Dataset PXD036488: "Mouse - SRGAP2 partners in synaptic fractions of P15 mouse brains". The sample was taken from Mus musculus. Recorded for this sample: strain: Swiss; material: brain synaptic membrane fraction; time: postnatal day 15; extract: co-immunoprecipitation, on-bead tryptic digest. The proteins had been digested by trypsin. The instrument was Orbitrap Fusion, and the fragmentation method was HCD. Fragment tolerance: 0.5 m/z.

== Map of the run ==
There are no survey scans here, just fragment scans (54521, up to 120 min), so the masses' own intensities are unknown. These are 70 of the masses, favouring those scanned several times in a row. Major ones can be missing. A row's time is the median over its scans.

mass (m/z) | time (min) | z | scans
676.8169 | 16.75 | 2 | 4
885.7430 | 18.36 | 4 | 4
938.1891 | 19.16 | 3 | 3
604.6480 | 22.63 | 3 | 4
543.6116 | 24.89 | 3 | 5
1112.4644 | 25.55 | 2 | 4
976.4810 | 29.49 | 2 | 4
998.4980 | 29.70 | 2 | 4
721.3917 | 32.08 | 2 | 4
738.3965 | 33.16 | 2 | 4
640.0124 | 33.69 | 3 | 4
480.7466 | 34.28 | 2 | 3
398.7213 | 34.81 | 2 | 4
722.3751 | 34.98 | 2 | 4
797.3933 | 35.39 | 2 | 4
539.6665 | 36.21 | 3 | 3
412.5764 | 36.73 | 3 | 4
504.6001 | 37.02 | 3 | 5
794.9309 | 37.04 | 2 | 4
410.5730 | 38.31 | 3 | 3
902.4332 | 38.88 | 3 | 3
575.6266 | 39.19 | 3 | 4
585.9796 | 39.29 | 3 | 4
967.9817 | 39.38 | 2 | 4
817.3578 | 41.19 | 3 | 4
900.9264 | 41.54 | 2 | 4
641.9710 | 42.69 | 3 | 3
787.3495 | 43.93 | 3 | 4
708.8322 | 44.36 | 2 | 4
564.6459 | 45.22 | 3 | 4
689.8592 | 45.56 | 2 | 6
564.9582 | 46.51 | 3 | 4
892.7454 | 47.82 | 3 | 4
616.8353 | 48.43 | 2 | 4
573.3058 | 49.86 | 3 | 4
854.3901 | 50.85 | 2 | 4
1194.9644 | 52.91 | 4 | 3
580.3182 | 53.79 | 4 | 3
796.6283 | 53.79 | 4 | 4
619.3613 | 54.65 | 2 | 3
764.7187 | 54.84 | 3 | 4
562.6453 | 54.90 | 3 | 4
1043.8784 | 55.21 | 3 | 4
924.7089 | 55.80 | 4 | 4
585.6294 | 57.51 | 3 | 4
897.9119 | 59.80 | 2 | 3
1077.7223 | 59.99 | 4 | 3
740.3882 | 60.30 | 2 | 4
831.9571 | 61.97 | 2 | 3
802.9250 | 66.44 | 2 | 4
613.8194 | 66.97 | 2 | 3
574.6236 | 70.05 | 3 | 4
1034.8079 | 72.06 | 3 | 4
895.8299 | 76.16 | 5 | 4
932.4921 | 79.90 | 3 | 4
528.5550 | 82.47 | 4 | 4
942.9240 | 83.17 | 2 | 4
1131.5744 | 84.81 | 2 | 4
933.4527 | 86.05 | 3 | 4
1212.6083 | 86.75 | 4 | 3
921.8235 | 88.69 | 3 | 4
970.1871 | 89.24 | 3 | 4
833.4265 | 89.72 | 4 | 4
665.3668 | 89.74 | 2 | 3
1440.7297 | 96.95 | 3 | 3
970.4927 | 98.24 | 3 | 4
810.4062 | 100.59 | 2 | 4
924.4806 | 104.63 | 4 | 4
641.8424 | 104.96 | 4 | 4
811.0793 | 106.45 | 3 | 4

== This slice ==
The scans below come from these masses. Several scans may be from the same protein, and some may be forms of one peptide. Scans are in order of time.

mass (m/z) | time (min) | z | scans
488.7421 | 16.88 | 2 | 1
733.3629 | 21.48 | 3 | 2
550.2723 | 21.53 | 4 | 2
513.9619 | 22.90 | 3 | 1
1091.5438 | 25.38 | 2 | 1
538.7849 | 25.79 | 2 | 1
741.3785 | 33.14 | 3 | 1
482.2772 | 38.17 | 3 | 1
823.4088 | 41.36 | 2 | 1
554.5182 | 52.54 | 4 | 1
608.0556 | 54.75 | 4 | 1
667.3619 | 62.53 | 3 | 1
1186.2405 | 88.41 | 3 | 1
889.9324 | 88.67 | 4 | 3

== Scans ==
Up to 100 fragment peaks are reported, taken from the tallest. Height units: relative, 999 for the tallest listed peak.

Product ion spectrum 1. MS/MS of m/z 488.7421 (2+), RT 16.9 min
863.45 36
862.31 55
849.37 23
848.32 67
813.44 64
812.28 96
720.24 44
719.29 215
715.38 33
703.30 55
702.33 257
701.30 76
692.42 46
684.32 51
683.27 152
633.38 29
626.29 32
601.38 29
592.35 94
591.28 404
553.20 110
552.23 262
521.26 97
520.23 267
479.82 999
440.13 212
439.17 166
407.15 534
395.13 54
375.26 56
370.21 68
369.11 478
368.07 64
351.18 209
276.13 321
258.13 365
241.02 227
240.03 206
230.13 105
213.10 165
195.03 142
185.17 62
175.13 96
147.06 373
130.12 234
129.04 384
Suggested sequence: QEQALMEK
Confidence: 99%
Not ruled out: nothing close
Source protein: Formin-like protein 2 (Fmnl2, A2APV2)
What each peak is: y1-H2O at 129.04, y1 at 147.06, a2 at 230.13, b2-H2O at 240.03, b2-NH3 at 241.02, b2 at 258.13, y2 at 276.13, y6-H2O²⁺ at 351.18, b3-H2O at 368.07, b3-NH3 at 369.11, b3-NH3+i at 370.21, y3 at 407.15, b4-H2O at 439.17, b4-NH3 at 440.13, precursor-H2O²⁺ at 479.82, y4 at 520.23, y4+i at 521.26, b5-H2O at 552.23, y5 at 591.28, y5+i at 592.35, b6-H2O at 683.27, y6-NH3 at 702.33, y6-NH3+i at 703.30, y6 at 719.29, y6+i at 720.24, b7-H2O at 812.28, y7 at 848.32, y7+i at 849.37

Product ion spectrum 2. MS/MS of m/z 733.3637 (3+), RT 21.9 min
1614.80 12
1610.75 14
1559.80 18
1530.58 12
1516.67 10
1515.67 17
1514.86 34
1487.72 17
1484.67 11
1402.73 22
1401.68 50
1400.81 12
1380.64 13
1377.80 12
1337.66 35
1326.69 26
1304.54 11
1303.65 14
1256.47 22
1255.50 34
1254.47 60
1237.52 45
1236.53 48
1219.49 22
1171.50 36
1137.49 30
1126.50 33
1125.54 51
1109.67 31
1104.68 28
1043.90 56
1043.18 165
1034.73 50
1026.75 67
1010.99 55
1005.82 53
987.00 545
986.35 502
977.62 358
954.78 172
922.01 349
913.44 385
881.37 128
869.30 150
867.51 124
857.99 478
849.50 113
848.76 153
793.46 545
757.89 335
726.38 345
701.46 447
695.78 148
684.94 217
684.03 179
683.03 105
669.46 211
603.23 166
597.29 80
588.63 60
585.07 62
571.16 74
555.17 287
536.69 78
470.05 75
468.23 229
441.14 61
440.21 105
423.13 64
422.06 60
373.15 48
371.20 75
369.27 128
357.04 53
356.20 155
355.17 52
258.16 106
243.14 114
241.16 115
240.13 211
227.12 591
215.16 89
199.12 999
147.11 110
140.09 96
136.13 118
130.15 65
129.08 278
Suggested sequence: LLEQEALM[+15.9949]EQQDAKSPSHK
Confidence: 99%
Not ruled out: nothing close
Source protein: Formin-like protein 2 (Fmnl2, A2APV2)
What each peak is: y1-H2O at 129.08, y1 at 147.11, a2 at 199.12, b2 at 227.12, b3 at 356.20, b3+i at 357.04, y3 at 371.20, y4 at 468.23, y5 at 555.17, y6 at 683.03, b18³⁺ at 684.94, y18³⁺ at 695.78, y12²⁺ at 701.46, y13²⁺ at 757.89, y14²⁺ at 793.46, y15-H2O²⁺ at 848.76, y15²⁺ at 857.99, y8 at 869.30, y16²⁺ at 922.01, y17-H2O²⁺ at 977.62, y17²⁺ at 986.35, b18²⁺ at 1026.75, y18²⁺ at 1043.18, y10 at 1125.54, y10+i at 1126.50, y11-H2O at 1236.53, y11 at 1254.47, y11+i at 1255.50, y12 at 1401.68, y12+i at 1402.73, y13 at 1514.86

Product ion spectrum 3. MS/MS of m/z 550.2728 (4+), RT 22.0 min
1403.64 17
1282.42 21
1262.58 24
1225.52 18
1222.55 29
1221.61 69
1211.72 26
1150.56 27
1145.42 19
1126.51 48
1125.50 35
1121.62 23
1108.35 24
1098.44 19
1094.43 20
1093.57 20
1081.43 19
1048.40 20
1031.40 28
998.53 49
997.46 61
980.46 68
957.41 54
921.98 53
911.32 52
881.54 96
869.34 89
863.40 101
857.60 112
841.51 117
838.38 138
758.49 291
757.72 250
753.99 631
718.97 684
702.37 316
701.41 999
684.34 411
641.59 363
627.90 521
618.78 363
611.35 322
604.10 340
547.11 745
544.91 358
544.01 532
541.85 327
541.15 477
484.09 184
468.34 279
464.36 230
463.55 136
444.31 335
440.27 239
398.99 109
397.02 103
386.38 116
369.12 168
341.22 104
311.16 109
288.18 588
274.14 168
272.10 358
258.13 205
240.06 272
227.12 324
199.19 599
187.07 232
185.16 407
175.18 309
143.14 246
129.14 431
Same neutral mass as scan 2, at another charge and at about the same time. Recurring here: that scan's b2, y4, y8, y10, y12²⁺, y13²⁺ and y16²⁺.
Suggested sequence: LLEQEALM[+15.9949]EQQDAKSPSHK
Confidence: 99%
Not ruled out: nothing close
Source protein: Formin-like protein 2 (Fmnl2, A2APV2)
What each peak is: y1-H2O at 129.14, a2 at 199.19, b2 at 227.12, y4 at 468.34, b4 at 484.09, y11²⁺ at 627.90, b6 at 684.34, y12²⁺ at 701.41, y13²⁺ at 757.72, b13²⁺ at 758.49, y8 at 869.34, y16²⁺ at 921.98, y9-NH3 at 980.46, y9 at 997.46, y10 at 1125.50

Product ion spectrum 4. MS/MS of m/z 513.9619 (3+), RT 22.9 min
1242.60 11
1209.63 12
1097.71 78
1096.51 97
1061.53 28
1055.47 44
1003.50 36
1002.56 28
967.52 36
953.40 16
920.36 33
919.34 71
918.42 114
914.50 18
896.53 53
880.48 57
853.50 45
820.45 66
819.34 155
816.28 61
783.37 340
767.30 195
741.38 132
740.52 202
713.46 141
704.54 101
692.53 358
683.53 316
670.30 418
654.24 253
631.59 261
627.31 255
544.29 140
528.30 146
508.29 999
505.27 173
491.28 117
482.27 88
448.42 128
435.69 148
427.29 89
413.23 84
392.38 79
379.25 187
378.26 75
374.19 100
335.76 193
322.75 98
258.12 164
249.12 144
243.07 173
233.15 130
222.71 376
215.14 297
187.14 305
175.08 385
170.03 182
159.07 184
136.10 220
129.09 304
Suggested sequence: RQQQELIAELRR
Confidence: 99%
Not ruled out: nothing close
Source protein: Formin-like protein 2 (Fmnl2, A2APV2)
What each peak is: a1 at 129.09, y1 at 175.08, y3²⁺ at 222.71, y5²⁺ at 322.75, b5²⁺ at 335.76, y6²⁺ at 379.25, b6²⁺ at 392.38, b3 at 413.23, y7²⁺ at 435.69, y8-H2O²⁺ at 491.28, precursor-H2O³⁺ at 508.29, y5-NH3 at 627.31, b5 at 670.30, b11²⁺ at 683.53, y11²⁺ at 692.53, b6 at 783.37, y7-NH3 at 853.50, b7 at 896.53, b8 at 967.52, b9 at 1096.51, b9+i at 1097.71, b10 at 1209.63

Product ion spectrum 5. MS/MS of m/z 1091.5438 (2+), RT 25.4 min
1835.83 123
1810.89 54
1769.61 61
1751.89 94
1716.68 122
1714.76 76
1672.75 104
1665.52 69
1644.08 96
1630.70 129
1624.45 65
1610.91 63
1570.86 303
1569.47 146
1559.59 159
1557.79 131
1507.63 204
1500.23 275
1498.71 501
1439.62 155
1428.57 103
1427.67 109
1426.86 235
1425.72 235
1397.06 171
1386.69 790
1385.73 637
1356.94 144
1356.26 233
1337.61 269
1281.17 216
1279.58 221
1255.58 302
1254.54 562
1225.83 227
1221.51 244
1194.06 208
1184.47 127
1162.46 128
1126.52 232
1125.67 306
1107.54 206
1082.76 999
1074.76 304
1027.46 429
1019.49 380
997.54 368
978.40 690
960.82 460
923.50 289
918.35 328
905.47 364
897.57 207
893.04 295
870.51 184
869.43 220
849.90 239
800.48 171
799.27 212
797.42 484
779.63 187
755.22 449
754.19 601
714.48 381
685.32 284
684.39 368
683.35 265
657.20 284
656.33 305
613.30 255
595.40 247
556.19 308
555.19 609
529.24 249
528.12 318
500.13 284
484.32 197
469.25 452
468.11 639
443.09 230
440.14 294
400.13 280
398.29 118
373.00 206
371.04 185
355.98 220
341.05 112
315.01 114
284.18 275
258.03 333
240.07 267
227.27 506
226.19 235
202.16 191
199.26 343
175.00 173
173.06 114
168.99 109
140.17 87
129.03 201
Compared with scan 3, this peptide measures about 15.99 Da lighter. Recurring here: scan 3's b2, b4, b6, y4, y8, y9 and y10.
Suggested sequence: LLEQEALMEQQDAKSPSHK
Confidence: 99%
Not ruled out: nothing close
Source protein: Formin-like protein 2 (Fmnl2, A2APV2)
What each peak is: y1-H2O at 129.03, a2 at 199.26, b2 at 227.27, y2 at 284.18, b3 at 355.98, y3 at 371.04, y4 at 468.11, b4 at 484.32, y5 at 555.19, b5-H2O at 595.40, b5 at 613.30, a6 at 656.33, y6 at 683.35, b6 at 684.39, y7 at 754.19, b7 at 797.42, y15²⁺ at 849.90, y8 at 869.43, y17²⁺ at 978.40, y9 at 997.54, precursor-H2O²⁺ at 1082.76, y10-H2O at 1107.54, y10 at 1125.67, y10+i at 1126.52, y11 at 1254.54, y11+i at 1255.58, y12 at 1385.73, y13 at 1498.71, b14-NH3 at 1610.91, b15 at 1714.76

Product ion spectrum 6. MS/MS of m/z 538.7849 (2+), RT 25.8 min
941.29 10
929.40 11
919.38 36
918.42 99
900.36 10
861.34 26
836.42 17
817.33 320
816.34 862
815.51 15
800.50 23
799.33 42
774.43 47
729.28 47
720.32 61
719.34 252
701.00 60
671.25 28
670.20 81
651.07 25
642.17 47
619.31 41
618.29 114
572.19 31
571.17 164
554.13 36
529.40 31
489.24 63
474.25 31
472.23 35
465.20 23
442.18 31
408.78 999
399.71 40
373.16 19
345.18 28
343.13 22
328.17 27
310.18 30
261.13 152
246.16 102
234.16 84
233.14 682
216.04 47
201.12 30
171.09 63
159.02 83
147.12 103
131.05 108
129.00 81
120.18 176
Suggested sequence: FLPTENEVK
Confidence: 99%
Not ruled out: nothing close
Source protein: Formin-like protein 2 (Fmnl2, A2APV2)
What each peak is: y1-H2O at 129.00, y1 at 147.12, a2 at 233.14, y2 at 246.16, b2 at 261.13, y7²⁺ at 408.78, y8²⁺ at 465.20, y4-NH3 at 472.23, y4 at 489.24, y5 at 618.29, y5+i at 619.31, y6 at 719.34, y6+i at 720.32, y7-NH3 at 799.33, y7-NH3+i at 800.50, y7 at 816.34, y7+i at 817.33

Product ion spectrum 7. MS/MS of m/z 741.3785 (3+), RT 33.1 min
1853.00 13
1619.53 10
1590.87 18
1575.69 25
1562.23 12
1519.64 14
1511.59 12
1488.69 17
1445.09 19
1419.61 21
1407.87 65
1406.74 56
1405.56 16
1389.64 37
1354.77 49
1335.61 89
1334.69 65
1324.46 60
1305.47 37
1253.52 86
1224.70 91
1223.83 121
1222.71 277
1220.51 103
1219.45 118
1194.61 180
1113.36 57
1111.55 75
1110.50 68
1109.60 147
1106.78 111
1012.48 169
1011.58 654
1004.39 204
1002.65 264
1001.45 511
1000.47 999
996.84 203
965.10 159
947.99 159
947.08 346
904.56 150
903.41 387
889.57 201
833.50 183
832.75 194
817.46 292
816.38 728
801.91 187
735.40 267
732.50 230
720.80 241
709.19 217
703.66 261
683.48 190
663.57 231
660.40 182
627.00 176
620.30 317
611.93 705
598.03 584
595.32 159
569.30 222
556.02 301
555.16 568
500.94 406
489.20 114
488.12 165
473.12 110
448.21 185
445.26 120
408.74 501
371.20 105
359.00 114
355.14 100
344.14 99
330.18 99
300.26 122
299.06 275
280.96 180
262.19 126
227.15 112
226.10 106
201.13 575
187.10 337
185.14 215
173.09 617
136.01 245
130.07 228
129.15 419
Suggested sequence: SIEDLHRGSNLPSPVGN[+0.9840]SVSR
Confidence: 95%
Not ruled out: nothing close
Source protein: Formin-like protein 2 (Fmnl2, A2APV2)
What each peak is: a2 at 173.09, b2 at 201.13, y2 at 262.19, b3 at 330.18, y3-NH3 at 344.14, y8²⁺ at 408.74, b4 at 445.26, y4 at 448.21, y10²⁺ at 500.94, b10²⁺ at 555.16, b11²⁺ at 611.93, y6 at 620.30, b12²⁺ at 660.40, b20³⁺ at 683.48, b13²⁺ at 703.66, precursor-H2O³⁺ at 735.40, b15²⁺ at 801.91, y8 at 816.38, y8+i at 817.46, y16²⁺ at 832.75, y17²⁺ at 889.57, y9 at 903.41, y9+i at 904.56, y18²⁺ at 947.08, y10 at 1000.47, y10+i at 1001.45, y19²⁺ at 1011.58, b10 at 1109.60, b10+i at 1110.50, b11 at 1222.71, b11+i at 1223.83, y14-NH3 at 1354.77, b13-NH3 at 1389.64, b13 at 1406.74

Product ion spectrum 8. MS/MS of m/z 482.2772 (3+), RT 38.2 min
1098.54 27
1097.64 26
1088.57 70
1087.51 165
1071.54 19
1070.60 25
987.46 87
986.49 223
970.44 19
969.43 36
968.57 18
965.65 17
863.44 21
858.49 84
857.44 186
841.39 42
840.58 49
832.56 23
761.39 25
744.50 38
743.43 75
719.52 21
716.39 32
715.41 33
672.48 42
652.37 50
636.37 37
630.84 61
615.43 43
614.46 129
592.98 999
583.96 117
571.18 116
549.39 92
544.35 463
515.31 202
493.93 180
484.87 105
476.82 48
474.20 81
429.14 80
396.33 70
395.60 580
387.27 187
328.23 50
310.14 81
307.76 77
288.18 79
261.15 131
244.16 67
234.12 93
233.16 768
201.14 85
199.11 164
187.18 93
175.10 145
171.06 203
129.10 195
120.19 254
Against scan 6, this peptide measures about 368.25 Da heavier. Shared peaks include that scan's b2. Shifted by that mass: that scan's y1 to 515.31 (y4 here), y2 to 614.46 (y5 here), y4 to 857.44 (y7 here), y5 to 986.49 (y8 here), y6 to 1087.51 (y9 here).
Suggested sequence: FLPTENEVKVLR
Confidence: 99%
Not ruled out: nothing close
Source protein: Formin-like protein 2 (Fmnl2, A2APV2)
What each peak is: y1 at 175.10, a2 at 233.16, b2 at 261.15, y2 at 288.18, y5²⁺ at 307.76, y3 at 387.27, y10³⁺ at 395.60, y7²⁺ at 429.14, y8-H2O²⁺ at 484.87, y8²⁺ at 493.93, y4 at 515.31, y9²⁺ at 544.35, y10-H2O²⁺ at 583.96, y10²⁺ at 592.98, y5 at 614.46, y5+i at 615.43, y6 at 743.43, y6+i at 744.50, y7 at 857.44, y7+i at 858.49, y8-H2O at 968.57, y8 at 986.49, y8+i at 987.46, y9-NH3 at 1070.60, y9-NH3+i at 1071.54, y9 at 1087.51, y9+i at 1088.57

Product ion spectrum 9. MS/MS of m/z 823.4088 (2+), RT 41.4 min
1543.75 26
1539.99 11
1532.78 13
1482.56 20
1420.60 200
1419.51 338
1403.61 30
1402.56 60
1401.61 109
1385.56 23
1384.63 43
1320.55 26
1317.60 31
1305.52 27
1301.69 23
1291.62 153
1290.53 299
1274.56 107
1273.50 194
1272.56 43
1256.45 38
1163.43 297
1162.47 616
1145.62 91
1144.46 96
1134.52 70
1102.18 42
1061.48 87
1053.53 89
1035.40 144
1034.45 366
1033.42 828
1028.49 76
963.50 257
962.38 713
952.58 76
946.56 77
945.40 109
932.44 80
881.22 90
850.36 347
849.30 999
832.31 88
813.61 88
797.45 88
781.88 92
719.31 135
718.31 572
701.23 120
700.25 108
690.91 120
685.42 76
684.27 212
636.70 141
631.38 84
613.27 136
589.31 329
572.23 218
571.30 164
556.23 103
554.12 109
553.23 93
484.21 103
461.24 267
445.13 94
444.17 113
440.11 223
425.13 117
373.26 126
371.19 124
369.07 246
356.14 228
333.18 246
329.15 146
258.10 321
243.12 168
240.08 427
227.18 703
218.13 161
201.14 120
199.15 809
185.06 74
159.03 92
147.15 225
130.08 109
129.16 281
Relative to scan 5, the neutral mass is about 536.27 Da lighter. Shared peaks include scan 5's b2, b3, b4, b5, b6 and b7. Shifted by that mass: that scan's y6 to 147.15 (y1 here), y7 to 218.13 (y2 here), y8 to 333.18 (y3 here), y9 to 461.24 (y4 here), y10 to 589.31 (y5 here).
Suggested sequence: LLEQEALMEQQDAK
Confidence: 99%
Not ruled out: nothing close
Source protein: Formin-like protein 2 (Fmnl2, A2APV2)
What each peak is: y1 at 147.15, a2 at 199.15, y2-NH3 at 201.14, y2 at 218.13, b2 at 227.18, y3 at 333.18, b3 at 356.14, y7²⁺ at 425.13, y4-NH3 at 444.17, y4 at 461.24, b4 at 484.21, y5-H2O at 571.30, y5-NH3 at 572.23, y5 at 589.31, b5 at 613.27, b6 at 684.27, b6+i at 685.42, y6-H2O at 700.25, y6-NH3 or y12-H2O²⁺ at 701.23, y6 at 718.31, y6+i at 719.31, b7 at 797.45, y7-NH3 at 832.31, y7 at 849.30, y7+i at 850.36, y8-NH3 at 945.40, y8-NH3+i at 946.56, y8 at 962.38, y8+i at 963.50, y9 at 1033.42, y9+i at 1034.45, y10-H2O at 1144.46, y10 at 1162.47, y10+i at 1163.43, y11-H2O at 1272.56, y11-NH3 at 1273.50, y11-NH3+i at 1274.56, y11 at 1290.53, y11+i at 1291.62, y12-H2O at 1401.61, y12 at 1419.51, y12+i at 1420.60, b13-NH3 at 1482.56, y13 at 1532.78

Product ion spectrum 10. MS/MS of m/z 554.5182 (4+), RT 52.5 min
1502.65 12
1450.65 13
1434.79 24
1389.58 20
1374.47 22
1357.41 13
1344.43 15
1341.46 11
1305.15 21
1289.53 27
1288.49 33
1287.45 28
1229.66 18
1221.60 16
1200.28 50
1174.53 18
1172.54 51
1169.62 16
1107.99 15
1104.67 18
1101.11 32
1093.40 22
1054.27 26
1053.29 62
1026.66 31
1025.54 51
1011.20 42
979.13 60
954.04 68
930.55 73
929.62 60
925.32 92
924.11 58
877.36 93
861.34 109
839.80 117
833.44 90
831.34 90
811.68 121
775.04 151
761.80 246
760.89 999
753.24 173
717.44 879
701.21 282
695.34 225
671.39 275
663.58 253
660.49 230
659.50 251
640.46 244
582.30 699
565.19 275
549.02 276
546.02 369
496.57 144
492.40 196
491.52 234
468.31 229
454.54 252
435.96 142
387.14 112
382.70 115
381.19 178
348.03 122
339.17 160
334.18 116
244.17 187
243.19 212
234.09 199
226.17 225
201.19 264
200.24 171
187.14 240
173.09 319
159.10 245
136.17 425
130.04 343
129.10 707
Suggested sequence: KPLENLSDEDRFMMQFSK
Confidence: 99%
Not ruled out: nothing close
Source protein: Formin-like protein 2 (Fmnl2, A2APV2)
What each peak is: y1-H2O at 129.10, b2 at 226.17, y2 at 234.09, b3 at 339.17, y3 at 381.19, b4 at 468.31, b5 at 582.30, y5 or b11-H2O²⁺ at 640.46, b6 at 695.34, y11²⁺ at 717.44, y12²⁺ at 760.89, y9-NH3 at 1172.54

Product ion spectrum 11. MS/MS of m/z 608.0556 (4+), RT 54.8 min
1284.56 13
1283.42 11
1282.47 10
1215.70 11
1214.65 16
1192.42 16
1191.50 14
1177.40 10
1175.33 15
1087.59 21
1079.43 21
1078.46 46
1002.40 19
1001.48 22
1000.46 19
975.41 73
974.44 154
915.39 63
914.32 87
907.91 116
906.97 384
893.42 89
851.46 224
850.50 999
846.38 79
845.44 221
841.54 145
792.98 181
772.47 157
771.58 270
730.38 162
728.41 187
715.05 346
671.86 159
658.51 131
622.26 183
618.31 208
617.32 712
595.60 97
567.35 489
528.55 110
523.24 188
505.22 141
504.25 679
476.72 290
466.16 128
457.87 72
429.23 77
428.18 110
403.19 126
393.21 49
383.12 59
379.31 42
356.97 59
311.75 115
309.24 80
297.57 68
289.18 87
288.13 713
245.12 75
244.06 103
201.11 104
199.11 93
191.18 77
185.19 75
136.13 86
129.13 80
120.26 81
Suggested sequence: DNRHVYEGKDGAIEDIITDLR
Confidence: 99%
Not ruled out: nothing close
Source protein: a variant or close relative of Formin-like protein 2 (Fmnl2, A2APV2)
What each peak is: imm(Y) at 136.13, y2 at 288.13, y5²⁺ at 309.24, b5²⁺ at 311.75, b6²⁺ at 393.21, y3 at 403.19, b7²⁺ at 457.87, y4 at 504.25, b4 at 523.24, b15³⁺ at 567.35, y5 at 617.32, y5+i at 618.31, b5 at 622.26, b12²⁺ at 671.86, b19³⁺ at 715.05, b13²⁺ at 728.41, y6 at 730.38, b14²⁺ at 792.98, b15-H2O²⁺ at 841.54, y7 at 845.44, y7+i at 846.38, b15²⁺ at 850.50, b16²⁺ at 906.97, b7 at 914.32, b7+i at 915.39, y8 at 974.44, y8+i at 975.41, y9 at 1087.59

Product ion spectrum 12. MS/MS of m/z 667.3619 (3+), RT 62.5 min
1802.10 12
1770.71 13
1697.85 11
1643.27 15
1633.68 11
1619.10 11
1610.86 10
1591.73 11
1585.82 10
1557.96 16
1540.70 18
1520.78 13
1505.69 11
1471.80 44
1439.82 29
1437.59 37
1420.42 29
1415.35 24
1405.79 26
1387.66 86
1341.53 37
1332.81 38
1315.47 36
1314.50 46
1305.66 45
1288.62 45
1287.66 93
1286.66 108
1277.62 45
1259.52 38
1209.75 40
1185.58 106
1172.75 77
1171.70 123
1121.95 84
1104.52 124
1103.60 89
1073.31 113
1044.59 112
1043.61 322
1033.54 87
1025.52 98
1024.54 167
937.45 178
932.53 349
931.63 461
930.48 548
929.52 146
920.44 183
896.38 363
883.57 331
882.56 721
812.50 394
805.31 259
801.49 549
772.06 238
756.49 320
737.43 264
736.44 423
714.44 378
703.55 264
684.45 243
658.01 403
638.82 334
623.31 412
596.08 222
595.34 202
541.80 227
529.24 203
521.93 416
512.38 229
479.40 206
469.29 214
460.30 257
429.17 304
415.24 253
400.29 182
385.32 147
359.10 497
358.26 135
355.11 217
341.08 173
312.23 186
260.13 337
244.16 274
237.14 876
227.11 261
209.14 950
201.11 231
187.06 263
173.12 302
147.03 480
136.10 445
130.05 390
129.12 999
Suggested sequence: HVYEGKDGAIEDIITVLK
Confidence: 99%
Not ruled out: nothing close
Source protein: a variant or close relative of Formin-like protein 2 (Fmnl2, A2APV2)
What each peak is: y1-H2O at 129.12, imm(Y) at 136.10, y1 at 147.03, a2 at 209.14, b2 at 237.14, y2 at 260.13, y3 at 359.10, b3 at 400.29, b7²⁺ at 415.24, y4 at 460.30, b9²⁺ at 479.40, b4 at 529.24, b12²⁺ at 658.01, b13²⁺ at 714.44, y14²⁺ at 736.44, y7 at 801.49, b15-H2O²⁺ at 812.50, y16²⁺ at 882.56, y8 at 930.48, y9 at 1043.61, y9+i at 1044.59, y11 at 1171.70, y11+i at 1172.75, y12 at 1286.66, y12+i at 1287.66, b12 at 1314.50, b12+i at 1315.47, y14 at 1471.80, b14 at 1540.70

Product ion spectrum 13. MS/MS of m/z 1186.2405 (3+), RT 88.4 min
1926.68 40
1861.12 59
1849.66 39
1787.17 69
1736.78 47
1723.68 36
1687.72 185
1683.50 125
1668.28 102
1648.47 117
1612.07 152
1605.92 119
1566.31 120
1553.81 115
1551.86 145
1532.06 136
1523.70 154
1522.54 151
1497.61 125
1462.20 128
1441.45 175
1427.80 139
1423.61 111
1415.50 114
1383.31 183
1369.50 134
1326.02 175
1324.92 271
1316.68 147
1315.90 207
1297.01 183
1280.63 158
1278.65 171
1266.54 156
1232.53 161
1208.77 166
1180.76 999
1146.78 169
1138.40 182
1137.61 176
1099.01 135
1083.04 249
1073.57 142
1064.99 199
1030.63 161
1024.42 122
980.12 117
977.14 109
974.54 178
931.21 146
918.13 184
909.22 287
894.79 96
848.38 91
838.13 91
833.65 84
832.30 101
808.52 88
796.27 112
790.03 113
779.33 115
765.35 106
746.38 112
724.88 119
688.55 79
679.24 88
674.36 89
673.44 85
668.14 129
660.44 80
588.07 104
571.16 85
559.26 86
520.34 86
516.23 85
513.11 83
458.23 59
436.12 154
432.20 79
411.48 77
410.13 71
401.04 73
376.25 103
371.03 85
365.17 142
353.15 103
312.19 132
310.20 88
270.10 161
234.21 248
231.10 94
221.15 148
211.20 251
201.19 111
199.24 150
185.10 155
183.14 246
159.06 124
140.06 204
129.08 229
Suggested sequence: NAALERVEELEENISHLSEKLQDTENEAMSK
Confidence: 90%
Not ruled out: nothing close
Source protein: Formin-like protein 2 (Fmnl2, A2APV2)
What each peak is: b3²⁺ or y1-H2O at 129.08, y3²⁺ at 183.14, y2 at 234.21, b4-NH3 at 353.15, y3 at 365.17, y4 at 436.12, y6 at 679.24, y8 at 909.22, b16²⁺ at 918.13, b17²⁺ at 974.54, y9 at 1024.42, y18²⁺ at 1030.63, b28³⁺ at 1064.99, b19-H2O²⁺ at 1073.57, b20-H2O²⁺ or b30³⁺ at 1137.61, b20²⁺ at 1146.78, b23²⁺ at 1324.92, b13 at 1497.61, y13 at 1522.54, y13+i at 1523.70

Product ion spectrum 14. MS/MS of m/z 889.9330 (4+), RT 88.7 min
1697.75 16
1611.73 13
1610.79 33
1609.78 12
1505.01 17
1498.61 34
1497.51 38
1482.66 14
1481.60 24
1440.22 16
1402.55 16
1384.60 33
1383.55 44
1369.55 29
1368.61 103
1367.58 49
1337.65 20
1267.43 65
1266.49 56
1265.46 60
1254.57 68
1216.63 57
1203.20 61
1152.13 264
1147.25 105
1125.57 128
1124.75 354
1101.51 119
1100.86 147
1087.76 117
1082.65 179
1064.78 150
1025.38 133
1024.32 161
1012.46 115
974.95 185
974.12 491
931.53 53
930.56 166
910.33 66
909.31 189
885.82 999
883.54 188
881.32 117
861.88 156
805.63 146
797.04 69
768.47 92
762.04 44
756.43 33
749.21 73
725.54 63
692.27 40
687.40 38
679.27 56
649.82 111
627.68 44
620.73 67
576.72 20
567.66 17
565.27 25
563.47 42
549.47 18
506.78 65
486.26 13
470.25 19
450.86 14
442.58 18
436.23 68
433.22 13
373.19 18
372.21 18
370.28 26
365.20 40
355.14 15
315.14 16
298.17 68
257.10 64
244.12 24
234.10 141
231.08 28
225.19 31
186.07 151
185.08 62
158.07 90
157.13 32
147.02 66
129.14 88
Same neutral mass as scan 13, in a different charge state and at about the same time. Recurring here: scan 13's b28³⁺, y2, y3, y4, y6, y8 and y9.
Suggested sequence: NAALERVEELEENISHLSEKLQDTENEAMSK
Confidence: 99%
Not ruled out: nothing close
Source protein: Formin-like protein 2 (Fmnl2, A2APV2)
What each peak is: y1-H2O or b3²⁺ at 129.14, y1 at 147.02, a2 at 158.07, b2 at 186.07, y2 at 234.10, b3 at 257.10, y3 at 365.20, b4 at 370.28, y4 at 436.23, b9²⁺ at 506.78, b10²⁺ at 563.47, y5 at 565.27, y17³⁺ at 649.82, y6 at 679.27, b12²⁺ at 692.27, y20³⁺ at 768.47, y15²⁺ at 861.88, b8 or b23³⁺ at 883.54, y8 at 909.31, y8+i at 910.33, y16²⁺ at 930.56, y17²⁺ at 974.12, b9 at 1012.46, y9 at 1024.32, y9+i at 1025.38, b28³⁺ at 1064.78, b19²⁺ at 1082.65, y19²⁺ at 1087.76, y28³⁺ at 1100.86, y29³⁺ at 1124.75, y20²⁺ at 1152.13, b21²⁺ at 1203.20, y21²⁺ at 1216.63, b11 at 1254.57, y11 at 1265.46, y11+i at 1266.49, b12 at 1383.55, b12+i at 1384.60, b14 at 1610.79, b14+i at 1611.73, b15 at 1697.75

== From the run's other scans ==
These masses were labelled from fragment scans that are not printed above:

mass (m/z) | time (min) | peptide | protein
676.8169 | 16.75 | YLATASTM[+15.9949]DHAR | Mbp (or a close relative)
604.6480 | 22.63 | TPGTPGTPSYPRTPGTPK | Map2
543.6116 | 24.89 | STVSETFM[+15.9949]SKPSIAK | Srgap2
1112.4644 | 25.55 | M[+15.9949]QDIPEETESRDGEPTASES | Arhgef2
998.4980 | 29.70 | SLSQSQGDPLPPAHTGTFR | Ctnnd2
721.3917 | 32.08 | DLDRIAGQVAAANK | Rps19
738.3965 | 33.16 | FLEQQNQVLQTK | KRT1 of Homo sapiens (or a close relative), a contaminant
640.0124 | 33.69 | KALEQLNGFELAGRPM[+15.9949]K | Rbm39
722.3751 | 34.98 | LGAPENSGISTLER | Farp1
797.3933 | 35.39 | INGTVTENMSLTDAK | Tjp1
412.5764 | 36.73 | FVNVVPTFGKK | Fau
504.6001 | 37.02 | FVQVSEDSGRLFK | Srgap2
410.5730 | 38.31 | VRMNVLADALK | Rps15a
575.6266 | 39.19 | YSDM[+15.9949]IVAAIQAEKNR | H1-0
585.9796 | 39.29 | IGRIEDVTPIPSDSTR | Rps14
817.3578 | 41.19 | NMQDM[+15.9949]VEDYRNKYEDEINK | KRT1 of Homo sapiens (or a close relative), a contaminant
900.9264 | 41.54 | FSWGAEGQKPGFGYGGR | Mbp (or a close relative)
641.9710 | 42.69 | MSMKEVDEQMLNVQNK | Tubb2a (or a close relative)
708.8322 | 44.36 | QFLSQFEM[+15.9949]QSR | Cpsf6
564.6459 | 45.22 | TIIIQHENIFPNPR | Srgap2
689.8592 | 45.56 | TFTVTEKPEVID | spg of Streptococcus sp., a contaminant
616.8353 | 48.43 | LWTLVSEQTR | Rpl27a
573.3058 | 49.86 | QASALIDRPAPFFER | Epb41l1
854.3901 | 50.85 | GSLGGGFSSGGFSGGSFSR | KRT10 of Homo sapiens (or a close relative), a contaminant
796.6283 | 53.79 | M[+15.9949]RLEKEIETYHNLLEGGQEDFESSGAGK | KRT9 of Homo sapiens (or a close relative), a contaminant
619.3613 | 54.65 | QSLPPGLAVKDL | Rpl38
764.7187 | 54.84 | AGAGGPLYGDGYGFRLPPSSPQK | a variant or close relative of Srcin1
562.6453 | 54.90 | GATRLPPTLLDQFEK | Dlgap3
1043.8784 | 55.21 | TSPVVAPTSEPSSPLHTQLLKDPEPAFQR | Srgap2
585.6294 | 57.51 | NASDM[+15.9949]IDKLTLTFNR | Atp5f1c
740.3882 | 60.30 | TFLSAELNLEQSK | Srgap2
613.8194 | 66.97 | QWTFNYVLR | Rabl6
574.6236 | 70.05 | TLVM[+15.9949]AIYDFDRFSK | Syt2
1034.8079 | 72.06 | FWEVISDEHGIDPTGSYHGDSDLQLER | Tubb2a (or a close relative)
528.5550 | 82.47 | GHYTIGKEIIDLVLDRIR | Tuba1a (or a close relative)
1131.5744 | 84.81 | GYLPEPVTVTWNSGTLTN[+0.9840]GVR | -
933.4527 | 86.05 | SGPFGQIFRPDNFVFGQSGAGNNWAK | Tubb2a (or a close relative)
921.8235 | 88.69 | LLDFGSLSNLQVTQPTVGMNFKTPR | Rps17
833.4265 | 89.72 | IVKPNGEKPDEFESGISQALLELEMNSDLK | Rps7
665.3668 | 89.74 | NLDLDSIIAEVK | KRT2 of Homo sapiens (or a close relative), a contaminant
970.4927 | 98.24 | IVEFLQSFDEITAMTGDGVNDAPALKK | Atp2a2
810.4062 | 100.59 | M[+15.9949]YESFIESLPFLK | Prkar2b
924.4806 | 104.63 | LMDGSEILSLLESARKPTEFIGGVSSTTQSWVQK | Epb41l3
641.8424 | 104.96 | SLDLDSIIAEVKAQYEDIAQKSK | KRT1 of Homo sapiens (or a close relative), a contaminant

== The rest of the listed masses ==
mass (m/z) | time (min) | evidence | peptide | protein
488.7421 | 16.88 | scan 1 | QEQALMEK | Fmnl2
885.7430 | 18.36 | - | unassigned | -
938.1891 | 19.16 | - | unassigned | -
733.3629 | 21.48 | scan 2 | LLEQEALM[+15.9949]EQQDAKSPSHK | Fmnl2
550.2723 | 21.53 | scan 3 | LLEQEALM[+15.9949]EQQDAKSPSHK | Fmnl2
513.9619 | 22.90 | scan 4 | RQQQELIAELRR | Fmnl2
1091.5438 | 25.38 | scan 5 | LLEQEALMEQQDAKSPSHK | Fmnl2
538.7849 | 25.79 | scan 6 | FLPTENEVK | Fmnl2
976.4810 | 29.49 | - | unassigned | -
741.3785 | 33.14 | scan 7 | SIEDLHRGSNLPSPVGN[+0.9840]SVSR | Fmnl2
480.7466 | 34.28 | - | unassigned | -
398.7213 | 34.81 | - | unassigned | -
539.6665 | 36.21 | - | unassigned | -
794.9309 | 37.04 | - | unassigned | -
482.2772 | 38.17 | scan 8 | FLPTENEVKVLR | Fmnl2
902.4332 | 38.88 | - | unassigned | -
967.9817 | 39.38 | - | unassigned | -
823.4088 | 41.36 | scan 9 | LLEQEALMEQQDAK | Fmnl2
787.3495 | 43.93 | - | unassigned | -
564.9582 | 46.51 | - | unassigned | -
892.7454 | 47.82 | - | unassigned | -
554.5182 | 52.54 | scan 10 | KPLENLSDEDRFMMQFSK | Fmnl2
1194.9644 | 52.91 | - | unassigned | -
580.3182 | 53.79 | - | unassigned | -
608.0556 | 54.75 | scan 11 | DNRHVYEGKDGAIEDIITDLR | a variant or close relative of Fmnl2
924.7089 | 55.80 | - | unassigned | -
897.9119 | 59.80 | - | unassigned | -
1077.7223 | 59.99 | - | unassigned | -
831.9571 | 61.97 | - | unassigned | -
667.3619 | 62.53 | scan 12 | HVYEGKDGAIEDIITVLK | a variant or close relative of Fmnl2
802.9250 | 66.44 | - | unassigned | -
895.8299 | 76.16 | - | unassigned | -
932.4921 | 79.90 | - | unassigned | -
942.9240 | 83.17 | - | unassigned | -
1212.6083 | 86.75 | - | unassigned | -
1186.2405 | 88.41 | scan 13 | NAALERVEELEENISHLSEKLQDTENEAMSK | Fmnl2
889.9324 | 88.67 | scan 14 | NAALERVEELEENISHLSEKLQDTENEAMSK | Fmnl2
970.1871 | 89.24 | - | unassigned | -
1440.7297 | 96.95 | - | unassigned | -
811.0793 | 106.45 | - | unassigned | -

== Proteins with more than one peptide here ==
- Scans 1, 2, 3, 4, 5, 6, 7, 8, 9, 10, 11, 12, 13 and 14: 11 peptides of Formin-like protein 2 (Fmnl2, A2APV2) or of its close relatives.